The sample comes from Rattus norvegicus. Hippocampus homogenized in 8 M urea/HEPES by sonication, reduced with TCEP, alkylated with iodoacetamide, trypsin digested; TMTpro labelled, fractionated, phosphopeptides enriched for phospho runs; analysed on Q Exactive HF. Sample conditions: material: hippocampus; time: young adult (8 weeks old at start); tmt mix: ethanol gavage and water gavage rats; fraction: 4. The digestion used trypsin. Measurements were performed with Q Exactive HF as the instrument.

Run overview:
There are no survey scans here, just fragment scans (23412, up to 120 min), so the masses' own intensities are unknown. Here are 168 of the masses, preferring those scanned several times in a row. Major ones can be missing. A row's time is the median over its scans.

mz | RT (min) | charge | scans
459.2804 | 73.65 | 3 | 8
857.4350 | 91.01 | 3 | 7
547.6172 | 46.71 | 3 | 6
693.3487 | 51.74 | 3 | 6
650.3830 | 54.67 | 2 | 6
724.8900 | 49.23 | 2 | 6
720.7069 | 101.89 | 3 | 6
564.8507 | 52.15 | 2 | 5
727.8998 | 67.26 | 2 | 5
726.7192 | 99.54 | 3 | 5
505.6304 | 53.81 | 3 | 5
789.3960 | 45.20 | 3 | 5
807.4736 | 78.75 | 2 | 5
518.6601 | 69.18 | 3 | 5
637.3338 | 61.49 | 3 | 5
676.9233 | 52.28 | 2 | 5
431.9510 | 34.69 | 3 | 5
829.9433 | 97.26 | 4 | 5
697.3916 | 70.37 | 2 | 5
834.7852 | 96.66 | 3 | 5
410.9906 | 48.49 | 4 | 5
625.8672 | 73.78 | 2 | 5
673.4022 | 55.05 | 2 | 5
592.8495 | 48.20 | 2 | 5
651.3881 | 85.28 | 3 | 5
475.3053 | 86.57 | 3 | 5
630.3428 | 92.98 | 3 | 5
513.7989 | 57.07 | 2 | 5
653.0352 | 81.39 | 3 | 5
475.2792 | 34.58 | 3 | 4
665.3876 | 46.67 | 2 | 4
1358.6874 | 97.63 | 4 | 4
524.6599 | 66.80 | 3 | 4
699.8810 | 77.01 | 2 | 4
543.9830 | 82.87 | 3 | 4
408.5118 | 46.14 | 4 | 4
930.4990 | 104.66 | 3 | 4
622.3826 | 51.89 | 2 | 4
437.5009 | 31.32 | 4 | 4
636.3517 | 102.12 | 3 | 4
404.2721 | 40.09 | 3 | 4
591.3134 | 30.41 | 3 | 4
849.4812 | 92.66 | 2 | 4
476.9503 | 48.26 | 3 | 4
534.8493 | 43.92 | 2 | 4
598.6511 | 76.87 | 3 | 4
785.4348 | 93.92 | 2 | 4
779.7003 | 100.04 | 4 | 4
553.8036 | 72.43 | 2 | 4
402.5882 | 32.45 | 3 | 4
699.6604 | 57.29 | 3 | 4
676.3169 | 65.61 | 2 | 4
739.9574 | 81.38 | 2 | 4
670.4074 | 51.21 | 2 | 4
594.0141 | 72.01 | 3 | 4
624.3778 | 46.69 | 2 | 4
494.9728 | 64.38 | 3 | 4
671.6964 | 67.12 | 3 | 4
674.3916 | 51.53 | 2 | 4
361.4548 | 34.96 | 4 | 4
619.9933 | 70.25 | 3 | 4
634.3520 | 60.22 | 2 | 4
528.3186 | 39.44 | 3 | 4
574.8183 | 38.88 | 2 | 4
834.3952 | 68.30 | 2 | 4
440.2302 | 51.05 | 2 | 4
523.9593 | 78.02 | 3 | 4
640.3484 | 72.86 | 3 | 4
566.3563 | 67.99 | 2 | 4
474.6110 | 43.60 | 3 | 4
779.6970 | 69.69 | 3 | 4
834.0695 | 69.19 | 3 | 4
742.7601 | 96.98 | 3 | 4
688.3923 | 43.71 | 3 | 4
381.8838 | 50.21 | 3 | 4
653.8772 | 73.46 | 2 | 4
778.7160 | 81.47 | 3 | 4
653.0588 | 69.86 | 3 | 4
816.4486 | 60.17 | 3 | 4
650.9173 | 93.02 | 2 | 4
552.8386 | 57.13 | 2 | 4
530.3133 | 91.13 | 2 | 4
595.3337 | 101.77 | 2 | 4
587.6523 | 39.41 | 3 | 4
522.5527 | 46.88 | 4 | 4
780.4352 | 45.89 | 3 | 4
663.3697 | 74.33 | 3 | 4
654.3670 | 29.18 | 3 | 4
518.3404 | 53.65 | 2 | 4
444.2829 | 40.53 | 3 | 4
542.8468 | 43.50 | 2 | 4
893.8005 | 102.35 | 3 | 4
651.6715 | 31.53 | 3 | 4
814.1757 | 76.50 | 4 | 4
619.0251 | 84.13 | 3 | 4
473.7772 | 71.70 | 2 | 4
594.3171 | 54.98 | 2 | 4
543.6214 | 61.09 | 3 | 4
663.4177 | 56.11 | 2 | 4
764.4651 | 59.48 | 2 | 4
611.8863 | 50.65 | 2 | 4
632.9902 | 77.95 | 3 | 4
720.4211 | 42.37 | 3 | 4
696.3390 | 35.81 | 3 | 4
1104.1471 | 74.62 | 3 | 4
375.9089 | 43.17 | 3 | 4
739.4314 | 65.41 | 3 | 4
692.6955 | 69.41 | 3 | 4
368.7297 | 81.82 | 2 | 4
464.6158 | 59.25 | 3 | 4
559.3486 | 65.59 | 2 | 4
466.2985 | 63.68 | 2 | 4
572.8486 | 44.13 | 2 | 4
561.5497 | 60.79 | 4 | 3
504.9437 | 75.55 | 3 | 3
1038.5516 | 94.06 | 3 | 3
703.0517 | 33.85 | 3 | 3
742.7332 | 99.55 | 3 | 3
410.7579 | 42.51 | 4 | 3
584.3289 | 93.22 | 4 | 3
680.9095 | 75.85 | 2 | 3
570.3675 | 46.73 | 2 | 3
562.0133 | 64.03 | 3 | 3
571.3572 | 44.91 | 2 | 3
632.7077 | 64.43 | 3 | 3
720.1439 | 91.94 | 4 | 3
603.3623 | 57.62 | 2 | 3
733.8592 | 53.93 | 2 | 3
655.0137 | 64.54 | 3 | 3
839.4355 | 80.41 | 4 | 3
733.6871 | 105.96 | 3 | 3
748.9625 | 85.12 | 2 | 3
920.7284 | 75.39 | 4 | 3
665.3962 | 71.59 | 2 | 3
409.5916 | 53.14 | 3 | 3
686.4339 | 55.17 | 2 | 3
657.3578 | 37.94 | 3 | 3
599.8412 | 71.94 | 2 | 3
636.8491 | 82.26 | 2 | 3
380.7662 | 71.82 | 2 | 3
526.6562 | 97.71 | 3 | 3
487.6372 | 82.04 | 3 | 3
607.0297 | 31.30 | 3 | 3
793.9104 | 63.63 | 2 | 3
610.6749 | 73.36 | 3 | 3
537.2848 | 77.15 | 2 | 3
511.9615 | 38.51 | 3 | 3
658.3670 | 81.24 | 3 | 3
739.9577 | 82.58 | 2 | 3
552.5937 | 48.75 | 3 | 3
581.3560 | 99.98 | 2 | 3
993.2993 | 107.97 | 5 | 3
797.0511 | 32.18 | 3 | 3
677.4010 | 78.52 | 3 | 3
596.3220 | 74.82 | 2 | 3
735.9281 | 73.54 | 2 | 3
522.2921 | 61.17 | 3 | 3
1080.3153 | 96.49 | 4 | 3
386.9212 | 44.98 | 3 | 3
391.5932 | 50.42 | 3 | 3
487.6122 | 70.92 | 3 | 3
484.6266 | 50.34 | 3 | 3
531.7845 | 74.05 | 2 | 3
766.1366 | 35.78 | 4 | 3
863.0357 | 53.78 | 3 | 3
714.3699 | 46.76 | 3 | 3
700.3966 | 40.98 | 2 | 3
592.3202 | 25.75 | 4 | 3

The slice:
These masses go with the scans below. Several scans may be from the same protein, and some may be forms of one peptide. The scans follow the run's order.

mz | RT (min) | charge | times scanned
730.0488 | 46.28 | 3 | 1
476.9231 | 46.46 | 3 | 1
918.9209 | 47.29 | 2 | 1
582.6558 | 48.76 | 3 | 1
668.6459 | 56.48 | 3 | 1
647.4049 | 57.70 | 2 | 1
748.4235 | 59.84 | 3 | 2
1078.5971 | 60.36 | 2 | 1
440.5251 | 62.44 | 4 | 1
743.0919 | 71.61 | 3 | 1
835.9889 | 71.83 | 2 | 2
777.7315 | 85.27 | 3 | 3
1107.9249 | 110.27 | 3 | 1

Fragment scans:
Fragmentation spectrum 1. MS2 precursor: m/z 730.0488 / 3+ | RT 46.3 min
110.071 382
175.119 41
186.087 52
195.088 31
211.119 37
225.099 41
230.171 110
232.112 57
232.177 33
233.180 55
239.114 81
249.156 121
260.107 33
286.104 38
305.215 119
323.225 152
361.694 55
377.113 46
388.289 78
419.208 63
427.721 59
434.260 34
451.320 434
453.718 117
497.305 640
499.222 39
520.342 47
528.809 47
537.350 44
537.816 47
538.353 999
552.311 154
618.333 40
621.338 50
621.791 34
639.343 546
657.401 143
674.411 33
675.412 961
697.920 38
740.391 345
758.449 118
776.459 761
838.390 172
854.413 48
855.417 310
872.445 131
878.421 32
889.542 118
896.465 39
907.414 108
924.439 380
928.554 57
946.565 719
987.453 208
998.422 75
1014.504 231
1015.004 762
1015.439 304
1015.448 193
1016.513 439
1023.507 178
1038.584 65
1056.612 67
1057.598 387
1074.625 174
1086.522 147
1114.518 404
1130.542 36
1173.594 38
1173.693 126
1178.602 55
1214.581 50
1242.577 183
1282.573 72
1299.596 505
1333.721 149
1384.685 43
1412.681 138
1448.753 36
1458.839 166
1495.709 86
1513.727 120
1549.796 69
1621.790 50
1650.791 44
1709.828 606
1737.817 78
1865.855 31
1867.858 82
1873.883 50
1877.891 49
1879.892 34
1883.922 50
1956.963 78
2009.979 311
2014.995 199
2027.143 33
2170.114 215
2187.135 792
Ion assignments: -
First choice: no reliable match

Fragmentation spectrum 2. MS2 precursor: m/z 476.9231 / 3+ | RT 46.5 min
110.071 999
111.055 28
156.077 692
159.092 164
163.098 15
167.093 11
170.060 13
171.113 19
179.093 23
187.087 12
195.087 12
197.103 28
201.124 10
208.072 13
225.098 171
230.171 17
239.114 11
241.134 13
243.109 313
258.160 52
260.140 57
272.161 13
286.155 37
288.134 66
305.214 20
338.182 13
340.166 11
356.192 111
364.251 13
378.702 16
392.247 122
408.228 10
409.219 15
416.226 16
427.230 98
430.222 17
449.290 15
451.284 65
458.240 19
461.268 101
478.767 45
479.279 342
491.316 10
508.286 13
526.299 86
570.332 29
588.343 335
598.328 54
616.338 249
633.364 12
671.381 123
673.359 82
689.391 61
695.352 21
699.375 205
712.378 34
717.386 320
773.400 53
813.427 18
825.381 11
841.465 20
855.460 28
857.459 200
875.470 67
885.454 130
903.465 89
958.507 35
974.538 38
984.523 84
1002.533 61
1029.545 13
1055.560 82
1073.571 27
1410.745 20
Ion assignments:
| m/z | ion |
|---|---|
| 110.07 | imm. H |
| 156.08 | y1 |
| 159.09 | imm. W |
| 171.11 | int(VA) |
| 201.12 | int(LS) |
| 225.10 | y2-18 |
| 239.11 | int(HT) |
| 243.11 | y2 |
| 258.16 | int(WV-28) |
| 260.14 | int(TW-28) |
| 272.16 | int(ALS) |
| 286.16 | int(WV) |
| 288.13 | int(TW) |
| 305.21 | tag ion |
| 338.18 | y3-18 |
| 356.19 | y3 |
| 364.25 | a1 |
| 392.25 | b1 |
| 409.22 | y4-18 |
| 427.23 | y4 |
| 451.28 | a2 |
| 458.24 | int(TWVA) |
| 461.27 | b2-18 |
| 479.28 | b2 |
| 508.29 | y5-18 |
| 526.30 | y5 |
| 588.34 | a3 |
| 598.33 | b3-18 |
| 616.34 | b3 |
| 689.39 | a4 |
| 699.38 | b4-18 |
| 712.38 | y6 |
| 717.39 | b4 |
| 813.43 | y7 |
| 875.47 | a5 |
| 885.45 | b5-18 |
| 903.47 | b5 |
| 974.54 | a6 |
| 984.52 | b6-18 |
| 1002.53 | b6 |
| 1055.56 | b7-18 |
| 1073.57 | b7 |
First choice: (tmtpro)-SSHTWVALSH, probability 99%

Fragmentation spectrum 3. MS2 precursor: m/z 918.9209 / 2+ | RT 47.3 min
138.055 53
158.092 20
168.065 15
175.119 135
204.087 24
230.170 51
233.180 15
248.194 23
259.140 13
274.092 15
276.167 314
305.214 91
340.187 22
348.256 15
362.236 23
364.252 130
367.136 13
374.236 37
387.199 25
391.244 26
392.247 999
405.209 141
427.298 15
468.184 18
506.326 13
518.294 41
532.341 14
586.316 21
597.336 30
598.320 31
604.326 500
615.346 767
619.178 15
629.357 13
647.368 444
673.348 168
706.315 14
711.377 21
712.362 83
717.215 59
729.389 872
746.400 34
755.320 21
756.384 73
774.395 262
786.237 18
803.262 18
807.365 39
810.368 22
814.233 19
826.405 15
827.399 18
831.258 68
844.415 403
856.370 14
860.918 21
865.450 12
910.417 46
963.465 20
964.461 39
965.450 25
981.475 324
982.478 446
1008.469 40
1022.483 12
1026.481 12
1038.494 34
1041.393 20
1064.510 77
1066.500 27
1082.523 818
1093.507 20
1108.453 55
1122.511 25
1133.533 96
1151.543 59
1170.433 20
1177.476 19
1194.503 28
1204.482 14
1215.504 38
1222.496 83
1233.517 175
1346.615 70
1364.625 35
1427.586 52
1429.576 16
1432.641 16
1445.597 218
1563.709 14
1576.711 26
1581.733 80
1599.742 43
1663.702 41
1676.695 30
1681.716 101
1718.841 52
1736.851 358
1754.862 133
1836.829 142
Ion assignments:
| m/z | ion |
|---|---|
| 158.09 | y1-17 |
| 175.12 | y1 |
| 259.14 | y2-17 |
| 276.17 | y2 |
| 305.21 | tag ion |
| 340.19 | int(PLE) |
| 364.25 | a1 |
| 367.14 | int(HDN) |
| 387.20 | y3-18 |
| 392.25 | b1 |
| 405.21 | y3 |
| 468.18 | int(THDN) |
| 518.29 | y4 |
| 586.32 | b3-18 |
| 597.34 | y5-18 |
| 598.32 | y5-17 |
| 604.33 | b3 |
| 615.35 | y5 |
| 711.38 | y6-18 |
| 712.36 | y6-17 |
| 717.22 | int(PDC(triox)THD) |
| 729.39 | y6 |
| 755.32 | b4 |
| 826.41 | y7-18 |
| 844.42 | y7 |
| 856.37 | b5 |
| 910.42 | parent-17^2 |
| 963.47 | y8-18 |
| 981.48 | y8 |
| 1064.51 | y9-18 |
| 1082.52 | y9 |
| 1108.45 | b7 |
| 1194.50 | a8 |
| 1204.48 | b8-18 |
| 1215.50 | y10-18 |
| 1222.50 | b8 |
| 1233.52 | y10 |
| 1427.59 | y12-18 |
| 1432.64 | b10 |
| 1445.60 | y12 |
| 1836.83 | parent |
First choice: (tmtpro)-SPDC(triox)THDNPLETR, probability 90%

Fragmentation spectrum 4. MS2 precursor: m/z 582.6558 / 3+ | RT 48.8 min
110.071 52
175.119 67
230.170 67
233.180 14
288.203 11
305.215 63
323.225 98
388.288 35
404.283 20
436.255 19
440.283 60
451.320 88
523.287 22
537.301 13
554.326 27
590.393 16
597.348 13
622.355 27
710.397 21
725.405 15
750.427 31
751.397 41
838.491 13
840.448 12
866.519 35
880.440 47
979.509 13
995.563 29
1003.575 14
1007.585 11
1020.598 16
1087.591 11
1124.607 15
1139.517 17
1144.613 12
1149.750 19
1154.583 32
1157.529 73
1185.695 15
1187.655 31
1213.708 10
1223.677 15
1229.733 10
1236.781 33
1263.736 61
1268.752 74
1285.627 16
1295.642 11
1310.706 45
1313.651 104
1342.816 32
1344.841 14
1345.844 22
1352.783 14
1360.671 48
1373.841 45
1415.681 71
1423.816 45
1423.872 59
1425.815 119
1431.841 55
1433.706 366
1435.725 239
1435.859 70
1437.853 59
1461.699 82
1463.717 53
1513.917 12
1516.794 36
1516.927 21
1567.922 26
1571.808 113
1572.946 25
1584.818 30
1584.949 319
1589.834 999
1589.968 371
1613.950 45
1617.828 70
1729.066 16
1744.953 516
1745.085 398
Ion assignments:
| m/z | ion |
|---|---|
| 305.22 | tag ion |
| 436.26 | b1 |
| 451.32 | y1 |
| 523.29 | b2 |
| 590.39 | y2-17 |
| 622.36 | b3 |
| 750.43 | y3-17 |
| 751.40 | b4 |
| 866.52 | y4 |
| 880.44 | b5 |
| 979.51 | b6 |
| 995.56 | y5 |
| 1124.61 | y6 |
| 1223.68 | y7 |
| 1295.64 | b8 |
| 1310.71 | y8 |
First choice: (tmtpro)-MSVEEVC(cam)RK(tmtpro), probability 90%

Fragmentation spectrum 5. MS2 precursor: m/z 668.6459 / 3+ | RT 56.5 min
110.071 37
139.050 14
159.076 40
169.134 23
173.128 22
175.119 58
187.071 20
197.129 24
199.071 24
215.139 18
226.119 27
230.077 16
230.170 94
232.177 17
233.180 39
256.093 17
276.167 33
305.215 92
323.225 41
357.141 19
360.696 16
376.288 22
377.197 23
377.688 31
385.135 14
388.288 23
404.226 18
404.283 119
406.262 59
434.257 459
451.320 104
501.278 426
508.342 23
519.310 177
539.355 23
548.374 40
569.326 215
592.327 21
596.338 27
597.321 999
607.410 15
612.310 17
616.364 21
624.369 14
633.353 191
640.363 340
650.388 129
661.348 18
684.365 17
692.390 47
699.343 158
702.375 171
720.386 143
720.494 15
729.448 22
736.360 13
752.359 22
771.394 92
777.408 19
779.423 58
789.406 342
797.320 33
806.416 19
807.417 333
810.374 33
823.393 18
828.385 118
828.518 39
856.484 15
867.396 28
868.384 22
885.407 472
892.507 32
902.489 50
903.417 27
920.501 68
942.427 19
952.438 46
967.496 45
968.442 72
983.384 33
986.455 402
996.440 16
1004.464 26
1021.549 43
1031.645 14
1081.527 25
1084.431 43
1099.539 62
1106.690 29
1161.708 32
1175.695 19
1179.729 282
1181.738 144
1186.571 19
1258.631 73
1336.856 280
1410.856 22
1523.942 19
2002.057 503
Ion assignments:
| m/z | ion |
|---|---|
| 175.12 | y1 |
| 276.17 | y2 |
| 305.22 | tag ion |
| 376.29 | a1 |
| 404.23 | y3 |
| 404.28 | b1 |
| 501.28 | y4 |
| 519.31 | b2 |
| 612.31 | y5-18 |
| 633.35 | b3 |
| 692.39 | a4 |
| 699.34 | y6-98 |
| 702.38 | b4-18 |
| 720.39 | b4 |
| 779.42 | a5 |
| 789.41 | b5-18 |
| 797.32 | y6 |
| 807.42 | b5 |
| 828.39 | y7-98 |
| 885.41 | y8-98 |
| 892.51 | a6 |
| 902.49 | b6-18 |
| 920.50 | b6 |
| 983.38 | y8 |
| 986.46 | y9-98 |
| 1021.55 | b7 |
| 1084.43 | y9 |
| 1099.54 | y10-98 |
| 1186.57 | y11-98 |
First choice: (tmtpro)-VDNSSLTGES(ph)EPQTR, probability 95%

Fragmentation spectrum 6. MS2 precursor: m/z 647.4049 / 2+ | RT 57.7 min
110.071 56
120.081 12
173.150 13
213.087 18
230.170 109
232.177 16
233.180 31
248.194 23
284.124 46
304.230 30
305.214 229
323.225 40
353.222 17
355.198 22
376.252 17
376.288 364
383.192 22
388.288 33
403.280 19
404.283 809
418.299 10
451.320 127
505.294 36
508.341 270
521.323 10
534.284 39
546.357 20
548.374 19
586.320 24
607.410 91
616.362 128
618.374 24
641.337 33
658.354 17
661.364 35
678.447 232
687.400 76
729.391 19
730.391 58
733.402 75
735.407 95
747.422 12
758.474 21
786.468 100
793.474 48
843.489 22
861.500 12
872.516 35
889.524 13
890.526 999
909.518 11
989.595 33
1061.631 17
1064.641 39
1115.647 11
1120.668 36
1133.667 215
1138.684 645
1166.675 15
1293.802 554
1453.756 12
Ion assignments:
| m/z | ion |
|---|---|
| 213.09 | int(PD) |
| 284.12 | int(PDA) |
| 305.21 | tag ion |
| 376.29 | a1 |
| 383.19 | int(PDAV) |
| 404.28 | b1 |
| 451.32 | y1 |
| 508.34 | y2 |
| 607.41 | y3 |
| 616.36 | b3 |
| 678.45 | y4 |
| 687.40 | b4 |
| 758.47 | a5 |
| 786.47 | b5 |
| 793.47 | y5 |
| 843.49 | b6 |
| 872.52 | y6-18 |
| 890.53 | y6 |
| 1293.80 | parent |
First choice: (tmtpro)-VPDAVGK(tmtpro), probability 99%

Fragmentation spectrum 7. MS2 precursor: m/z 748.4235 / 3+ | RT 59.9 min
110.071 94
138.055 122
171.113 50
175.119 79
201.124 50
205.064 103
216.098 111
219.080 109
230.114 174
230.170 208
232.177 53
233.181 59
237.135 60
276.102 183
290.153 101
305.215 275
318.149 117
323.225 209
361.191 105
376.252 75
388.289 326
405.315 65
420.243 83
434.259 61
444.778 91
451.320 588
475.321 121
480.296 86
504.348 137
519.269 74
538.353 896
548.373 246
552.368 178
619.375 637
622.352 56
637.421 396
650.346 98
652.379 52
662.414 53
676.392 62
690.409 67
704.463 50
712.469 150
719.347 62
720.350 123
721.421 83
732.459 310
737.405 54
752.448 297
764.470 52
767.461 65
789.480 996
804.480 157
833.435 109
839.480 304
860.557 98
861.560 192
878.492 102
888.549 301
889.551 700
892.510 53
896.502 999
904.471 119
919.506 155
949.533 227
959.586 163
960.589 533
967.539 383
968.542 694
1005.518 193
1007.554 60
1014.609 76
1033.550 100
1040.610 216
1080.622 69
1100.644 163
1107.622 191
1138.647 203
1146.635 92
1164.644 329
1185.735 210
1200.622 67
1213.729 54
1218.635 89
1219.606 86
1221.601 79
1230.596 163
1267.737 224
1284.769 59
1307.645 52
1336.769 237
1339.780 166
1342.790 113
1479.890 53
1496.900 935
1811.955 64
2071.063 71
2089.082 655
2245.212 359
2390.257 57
Ion assignments:
| m/z | ion |
|---|---|
| 216.10 | int(AGS) |
| 276.10 | int(AM(ox)G) |
| 305.22 | tag ion |
| 318.15 | int(VAM(ox)) |
| 405.32 | a1 |
| 420.24 | y5^2 |
| 444.78 | b6^2 |
| 451.32 | y1 |
| 480.30 | b7^2 |
| 504.35 | b2 |
| 538.35 | y2 |
| 619.38 | b3 |
| 637.42 | y3 |
| 704.46 | a4 |
| 732.46 | b4 |
| 737.41 | b13-18^2 |
| 752.45 | y4 |
| 789.48 | b5 |
| 839.48 | y5 |
| 860.56 | a6 |
| 878.49 | y6-18 |
| 888.55 | b6 |
| 896.50 | y6 |
| 949.53 | y7-18 |
| 959.59 | b7 |
| 967.54 | y7 |
| 1080.62 | y8 |
First choice: K(tmtpro)ADIGVAM(ox)GIAGSDVSK(tmtpro), probability 99%

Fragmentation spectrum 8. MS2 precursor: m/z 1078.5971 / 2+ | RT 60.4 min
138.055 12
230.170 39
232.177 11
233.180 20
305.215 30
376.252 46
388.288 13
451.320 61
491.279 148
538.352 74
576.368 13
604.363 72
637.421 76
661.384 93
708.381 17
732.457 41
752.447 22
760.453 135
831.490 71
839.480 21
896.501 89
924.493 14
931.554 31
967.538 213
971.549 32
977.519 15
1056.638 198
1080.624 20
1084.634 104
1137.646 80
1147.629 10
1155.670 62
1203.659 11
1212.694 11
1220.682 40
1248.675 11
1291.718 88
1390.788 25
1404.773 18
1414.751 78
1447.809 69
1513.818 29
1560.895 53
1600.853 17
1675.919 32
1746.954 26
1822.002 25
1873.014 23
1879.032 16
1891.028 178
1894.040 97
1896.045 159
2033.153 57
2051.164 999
Against scan 7, the neutral mass is about 87.07 Da lighter. Shared peaks include scan 7's y1, y2, y3, y4, y5, y6, y7 and y8.
Ion assignments:
| m/z | ion |
|---|---|
| 305.22 | tag ion |
| 376.25 | b1 |
| 451.32 | y1 |
| 491.28 | b2 |
| 538.35 | y2 |
| 576.37 | a3 |
| 604.36 | b3 |
| 637.42 | y3 |
| 661.38 | b4 |
| 732.46 | a5 |
| 752.45 | y4 |
| 760.45 | b5 |
| 831.49 | b6 |
| 839.48 | y5 |
| 896.50 | y6 |
| 967.54 | y7 |
| 1080.62 | y8 |
| 1137.65 | y9 |
First choice: (tmtpro)-ADIGVAM(cam)GIAGSDVSK(tmtpro), probability 90%

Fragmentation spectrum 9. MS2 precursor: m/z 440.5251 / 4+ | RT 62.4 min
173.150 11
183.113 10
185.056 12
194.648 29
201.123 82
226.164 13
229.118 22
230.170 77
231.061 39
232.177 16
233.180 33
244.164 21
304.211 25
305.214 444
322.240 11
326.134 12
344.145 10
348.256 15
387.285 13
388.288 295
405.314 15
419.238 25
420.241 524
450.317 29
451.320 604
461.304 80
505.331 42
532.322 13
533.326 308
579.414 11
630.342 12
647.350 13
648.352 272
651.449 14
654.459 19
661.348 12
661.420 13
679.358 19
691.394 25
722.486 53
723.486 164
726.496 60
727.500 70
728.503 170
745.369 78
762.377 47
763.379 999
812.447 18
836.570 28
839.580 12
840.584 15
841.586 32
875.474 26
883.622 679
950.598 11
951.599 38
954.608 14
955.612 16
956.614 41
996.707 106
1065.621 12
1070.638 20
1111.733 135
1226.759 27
Ion assignments:
| m/z | ion |
|---|---|
| 201.12 | int(LD-28) |
| 226.16 | y1^2 |
| 229.12 | int(LD) |
| 231.06 | int(DD) |
| 305.21 | tag ion |
| 344.15 | int(LDD) |
| 420.24 | b1 |
| 451.32 | y1 |
| 505.33 | a2 |
| 533.33 | b2 |
| 630.34 | b3-18 |
| 648.35 | b3 |
| 661.42 | y6-18^2 |
| 745.37 | b4-18 |
| 763.38 | b4 |
| 883.62 | y2 |
| 996.71 | y3 |
| 1111.73 | y4 |
| 1226.76 | y5 |
First choice: (tmtpro)-DLDDLK(tmtpro)K(tmtpro), probability 95%; alternatively (tmtpro)-DIDDLK(tmtpro)K(tmtpro), probability 5%
Mass alone cannot separate the I and L versions.

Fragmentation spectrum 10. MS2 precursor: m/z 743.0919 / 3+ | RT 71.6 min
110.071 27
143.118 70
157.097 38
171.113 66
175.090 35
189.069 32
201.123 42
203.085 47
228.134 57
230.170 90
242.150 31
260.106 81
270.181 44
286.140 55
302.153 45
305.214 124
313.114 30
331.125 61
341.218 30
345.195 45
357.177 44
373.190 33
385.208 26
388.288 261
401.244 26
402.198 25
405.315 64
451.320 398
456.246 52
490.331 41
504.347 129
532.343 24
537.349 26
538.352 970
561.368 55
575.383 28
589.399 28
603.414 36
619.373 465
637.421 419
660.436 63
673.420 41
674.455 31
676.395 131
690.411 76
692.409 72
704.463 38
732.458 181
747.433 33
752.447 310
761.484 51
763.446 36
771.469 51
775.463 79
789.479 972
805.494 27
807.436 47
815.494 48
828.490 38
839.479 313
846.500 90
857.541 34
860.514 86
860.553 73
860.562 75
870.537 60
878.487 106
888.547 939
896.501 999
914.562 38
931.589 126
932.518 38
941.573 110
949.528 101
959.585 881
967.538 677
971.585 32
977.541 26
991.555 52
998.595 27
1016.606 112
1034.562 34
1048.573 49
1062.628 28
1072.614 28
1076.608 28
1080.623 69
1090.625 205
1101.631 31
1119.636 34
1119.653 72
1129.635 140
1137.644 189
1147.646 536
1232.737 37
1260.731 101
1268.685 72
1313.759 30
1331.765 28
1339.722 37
Relative to scan 7, this peptide measures about 15.99 Da lighter. The peaks in common include that scan's y1, y2, y3, y4, y5, y6, y7 and y8.
Ion assignments:
| m/z | ion |
|---|---|
| 143.12 | int(IG-28) |
| 157.10 | int(GV) |
| 171.11 | int(IG) |
| 175.09 | int(AM-28) |
| 189.07 | int(MG) |
| 203.09 | int(AM) |
| 228.13 | int(GVA) |
| 242.15 | int(GIA) |
| 260.11 | int(AMG) |
| 270.18 | int(IGV) |
| 286.14 | int(DIG) |
| 302.15 | int(VAM) |
| 305.21 | tag ion |
| 331.13 | int(AGSD) |
| 341.22 | int(IGVA) |
| 357.18 | int(ADIG) |
| 373.19 | int(AMGI) |
| 385.21 | int(DIGV) |
| 405.32 | a1 |
| 451.32 | y1 |
| 504.35 | b2 |
| 538.35 | y2 |
| 619.37 | b3 |
| 637.42 | y3 |
| 704.46 | a4 |
| 732.46 | b4 |
| 752.45 | y4 |
| 761.48 | a5 |
| 771.47 | b5-18 |
| 789.48 | b5 |
| 839.48 | y5 |
| 860.55 | a6 |
| 870.54 | b6-18 |
| 878.49 | y6-18 |
| 888.55 | b6 |
| 896.50 | y6 |
| 931.59 | a7 |
| 941.57 | b7-18 |
| 949.53 | y7-18 |
| 959.59 | b7 |
| 967.54 | y7 |
| 1062.63 | a8 |
| 1072.61 | b8-18 |
| 1080.62 | y8 |
| 1090.63 | b8 |
| 1119.64 | y9-18 |
| 1119.65 | a9 |
| 1129.64 | b9-18 |
| 1137.64 | y9 |
| 1147.65 | b9 |
| 1232.74 | a10 |
| 1260.73 | b10 |
| 1268.69 | y10 |
| 1313.76 | b11-18 |
| 1331.77 | b11 |
| 1339.72 | y11 |
First choice: K(tmtpro)ADIGVAMGIAGSDVSK(tmtpro), probability 99%

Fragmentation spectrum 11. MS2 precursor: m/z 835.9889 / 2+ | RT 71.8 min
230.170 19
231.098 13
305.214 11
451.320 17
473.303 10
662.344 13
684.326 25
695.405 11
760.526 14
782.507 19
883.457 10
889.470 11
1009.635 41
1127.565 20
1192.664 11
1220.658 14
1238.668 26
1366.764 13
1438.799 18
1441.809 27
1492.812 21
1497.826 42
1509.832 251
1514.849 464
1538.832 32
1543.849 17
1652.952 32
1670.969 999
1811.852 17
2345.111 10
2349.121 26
Ion assignments: -
First choice: unidentified

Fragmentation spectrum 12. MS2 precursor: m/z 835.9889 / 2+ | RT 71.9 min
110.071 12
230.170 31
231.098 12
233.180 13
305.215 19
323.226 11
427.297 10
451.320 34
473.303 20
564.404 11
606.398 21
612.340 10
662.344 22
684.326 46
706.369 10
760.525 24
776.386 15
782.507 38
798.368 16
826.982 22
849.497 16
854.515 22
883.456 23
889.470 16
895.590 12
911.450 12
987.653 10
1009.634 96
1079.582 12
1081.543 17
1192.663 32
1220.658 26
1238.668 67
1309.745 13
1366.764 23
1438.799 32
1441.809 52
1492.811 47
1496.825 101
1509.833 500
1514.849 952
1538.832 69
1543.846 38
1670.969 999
Ion assignments:
| m/z | ion |
|---|---|
| 305.22 | tag ion |
| 451.32 | y1 |
| 564.40 | y2 |
| 684.33 | b4 |
| 760.53 | y4 |
| 798.37 | b5 |
| 826.98 | parent-18^2 |
| 883.46 | a6 |
| 911.45 | b6 |
| 987.65 | y6 |
| 1192.66 | a9 |
| 1220.66 | b9 |
| 1309.75 | y9 |
| 1670.97 | parent |
First choice: (tmtpro)-GGQDNIPVLK(tmtpro) plus a sodium ion in place of a proton (+21.982 Da), site not determined, probability 40%

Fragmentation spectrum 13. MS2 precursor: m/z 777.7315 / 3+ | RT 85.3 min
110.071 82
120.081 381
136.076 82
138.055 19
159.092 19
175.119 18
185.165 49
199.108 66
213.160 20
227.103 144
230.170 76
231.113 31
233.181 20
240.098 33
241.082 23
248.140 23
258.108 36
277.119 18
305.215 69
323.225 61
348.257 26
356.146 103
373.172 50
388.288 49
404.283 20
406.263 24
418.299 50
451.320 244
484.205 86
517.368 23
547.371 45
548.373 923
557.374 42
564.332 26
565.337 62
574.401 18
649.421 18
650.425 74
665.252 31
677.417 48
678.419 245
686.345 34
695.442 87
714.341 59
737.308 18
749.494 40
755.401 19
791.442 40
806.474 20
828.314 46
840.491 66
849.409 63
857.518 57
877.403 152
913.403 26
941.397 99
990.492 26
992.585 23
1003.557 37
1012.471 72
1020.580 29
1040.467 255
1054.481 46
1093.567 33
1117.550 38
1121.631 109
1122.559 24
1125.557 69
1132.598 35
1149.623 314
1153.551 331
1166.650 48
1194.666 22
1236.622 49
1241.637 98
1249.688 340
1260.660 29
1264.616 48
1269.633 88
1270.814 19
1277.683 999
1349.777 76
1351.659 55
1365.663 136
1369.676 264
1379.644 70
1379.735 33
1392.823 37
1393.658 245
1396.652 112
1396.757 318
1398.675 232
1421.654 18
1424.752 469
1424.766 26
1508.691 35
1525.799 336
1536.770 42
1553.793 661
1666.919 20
Ion assignments:
| m/z | ion |
|---|---|
| 110.07 | imm. H |
| 120.08 | imm. F |
| 136.08 | imm. Y |
| 185.17 | a2 |
| 213.16 | b2 |
| 305.22 | tag ion |
| 356.15 | int(PEE) |
| 451.32 | y1 |
| 484.21 | int(PEEQ) |
| 548.37 | y2 |
| 678.42 | y3-17 |
| 686.35 | a6 |
| 695.44 | y3 |
| 714.34 | b6 |
| 806.47 | y4-17 |
| 849.41 | a7 |
| 877.40 | b7 |
| 1012.47 | a8 |
| 1040.47 | b8 |
| 1125.56 | a9 |
| 1153.55 | b9 |
| 1351.66 | a11 |
| 1379.64 | b11 |
| 1508.69 | b12 |
First choice: VLGFC(cam)HYYLPEEQFPK(tmtpro), probability 99%

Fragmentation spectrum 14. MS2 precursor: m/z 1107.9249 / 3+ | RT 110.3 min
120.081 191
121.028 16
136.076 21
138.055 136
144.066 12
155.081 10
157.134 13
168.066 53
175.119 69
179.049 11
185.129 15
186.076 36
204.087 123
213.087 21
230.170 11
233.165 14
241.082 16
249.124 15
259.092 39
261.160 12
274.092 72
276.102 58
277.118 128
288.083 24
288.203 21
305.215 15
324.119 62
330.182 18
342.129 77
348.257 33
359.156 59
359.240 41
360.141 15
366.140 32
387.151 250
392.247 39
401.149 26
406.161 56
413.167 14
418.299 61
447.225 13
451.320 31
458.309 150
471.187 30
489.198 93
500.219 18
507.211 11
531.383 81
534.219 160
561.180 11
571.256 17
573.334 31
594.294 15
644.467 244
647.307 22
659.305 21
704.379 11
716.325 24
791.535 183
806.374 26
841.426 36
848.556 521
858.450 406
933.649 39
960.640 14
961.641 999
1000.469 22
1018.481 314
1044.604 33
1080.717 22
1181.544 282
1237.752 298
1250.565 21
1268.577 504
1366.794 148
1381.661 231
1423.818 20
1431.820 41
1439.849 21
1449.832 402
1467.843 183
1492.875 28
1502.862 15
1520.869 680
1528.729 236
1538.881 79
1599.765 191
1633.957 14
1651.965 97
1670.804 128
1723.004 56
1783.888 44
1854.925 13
Ion assignments:
| m/z | ion |
|---|---|
| 120.08 | imm. F |
| 136.08 | imm. Y |
| 155.08 | int(PG) |
| 157.13 | int(AL-28) |
| 175.12 | y1 |
| 185.13 | int(AL) |
| 233.17 | int(IF-28) |
| 241.08 | int(EE-18) |
| 249.12 | int(FE-28) |
| 259.09 | int(EE) |
| 261.16 | int(IF) |
| 277.12 | int(FE) |
| 288.20 | y2 |
| 305.22 | tag ion |
| 342.13 | int(EET-18) |
| 359.24 | y3 |
| 360.14 | int(EET) |
| 401.15 | int(PGMD) |
| 406.16 | int(FEE) |
| 418.30 | b1 |
| 447.23 | int(GLFE) |
| 458.31 | y4 |
| 500.22 | int(PGMDV) |
| 507.21 | int(FEET) |
| 531.38 | b2 |
| 571.26 | int(PGMDVA) |
| 573.33 | y5 |
| 644.47 | b3 |
| 704.38 | y6 |
| 791.54 | b4 |
| 841.43 | y8-17 |
| 848.56 | b5 |
| 858.45 | y8 |
| 933.65 | a6 |
| 961.64 | b6 |
| 1000.47 | y9-18 |
| 1018.48 | y9 |
| 1181.54 | y10 |
| 1237.75 | b8 |
| 1250.57 | y11-18 |
| 1268.58 | y11 |
| 1366.79 | b9 |
| 1381.66 | y12 |
| 1439.85 | a10 |
| 1449.83 | b10-18 |
| 1467.84 | b10 |
| 1520.87 | b11-18 |
| 1528.73 | y13 |
| 1538.88 | b11 |
| 1599.77 | y14 |
| 1633.96 | b12-18 |
| 1651.97 | b12 |
| 1670.80 | y15 |
| 1723.00 | b13 |
| 1783.89 | y16 |
| 1854.93 | y17 |
First choice: (tmtpro)-ILIFGLFEETALAAFLSYC(cam)PGMDVALR, probability 99%

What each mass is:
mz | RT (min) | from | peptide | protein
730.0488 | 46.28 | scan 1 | no label | -
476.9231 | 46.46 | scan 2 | (tmtpro)-SSHTWVALSH | Atp1a3
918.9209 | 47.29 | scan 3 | (tmtpro)-SPDC(triox)THDNPLETR | Atp1a3
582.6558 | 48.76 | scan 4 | (tmtpro)-MSVEEVC(cam)RK(tmtpro) | Atp1a3
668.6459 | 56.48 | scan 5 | (tmtpro)-VDNSSLTGES(ph)EPQTR | Atp1a3 (or a close relative)
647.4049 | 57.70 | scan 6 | (tmtpro)-VPDAVGK(tmtpro) | Atp1a3 (or a close relative)
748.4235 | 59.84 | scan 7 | K(tmtpro)ADIGVAM(ox)GIAGSDVSK(tmtpro) | Atp1a3
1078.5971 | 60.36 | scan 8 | (tmtpro)-ADIGVAM(cam)GIAGSDVSK(tmtpro) | Atp1a3
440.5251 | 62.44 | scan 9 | (tmtpro)-DLDDLK(tmtpro)K(tmtpro) | Atp1a3
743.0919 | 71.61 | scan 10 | K(tmtpro)ADIGVAMGIAGSDVSK(tmtpro) | Atp1a3
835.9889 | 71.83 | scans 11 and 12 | (tmtpro)-GGQDNIPVLK(tmtpro) plus a sodium ion in place of a proton (+21.982 Da), site not determined (only a guess) | Atp1a3, if the peptide is right
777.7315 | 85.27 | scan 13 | VLGFC(cam)HYYLPEEQFPK(tmtpro) | Atp1a3
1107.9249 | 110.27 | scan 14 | (tmtpro)-ILIFGLFEETALAAFLSYC(cam)PGMDVALR | Atp1a3

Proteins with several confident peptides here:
- Scans 2, 3, 4, 5, 6, 7, 8, 9, 10, 13 and 14: 10 peptides of Sodium/potassium-transporting ATPase subunit alpha-3 (Atp1a3, P06687). These scans cover residues 21-27, 36-44, 203-230, 404-413, 542-557, 589-595, 717-733 and 943-969 of its 1013 residues. 2 of the peptides could also come from a close relative. Scan 12 may belong here too.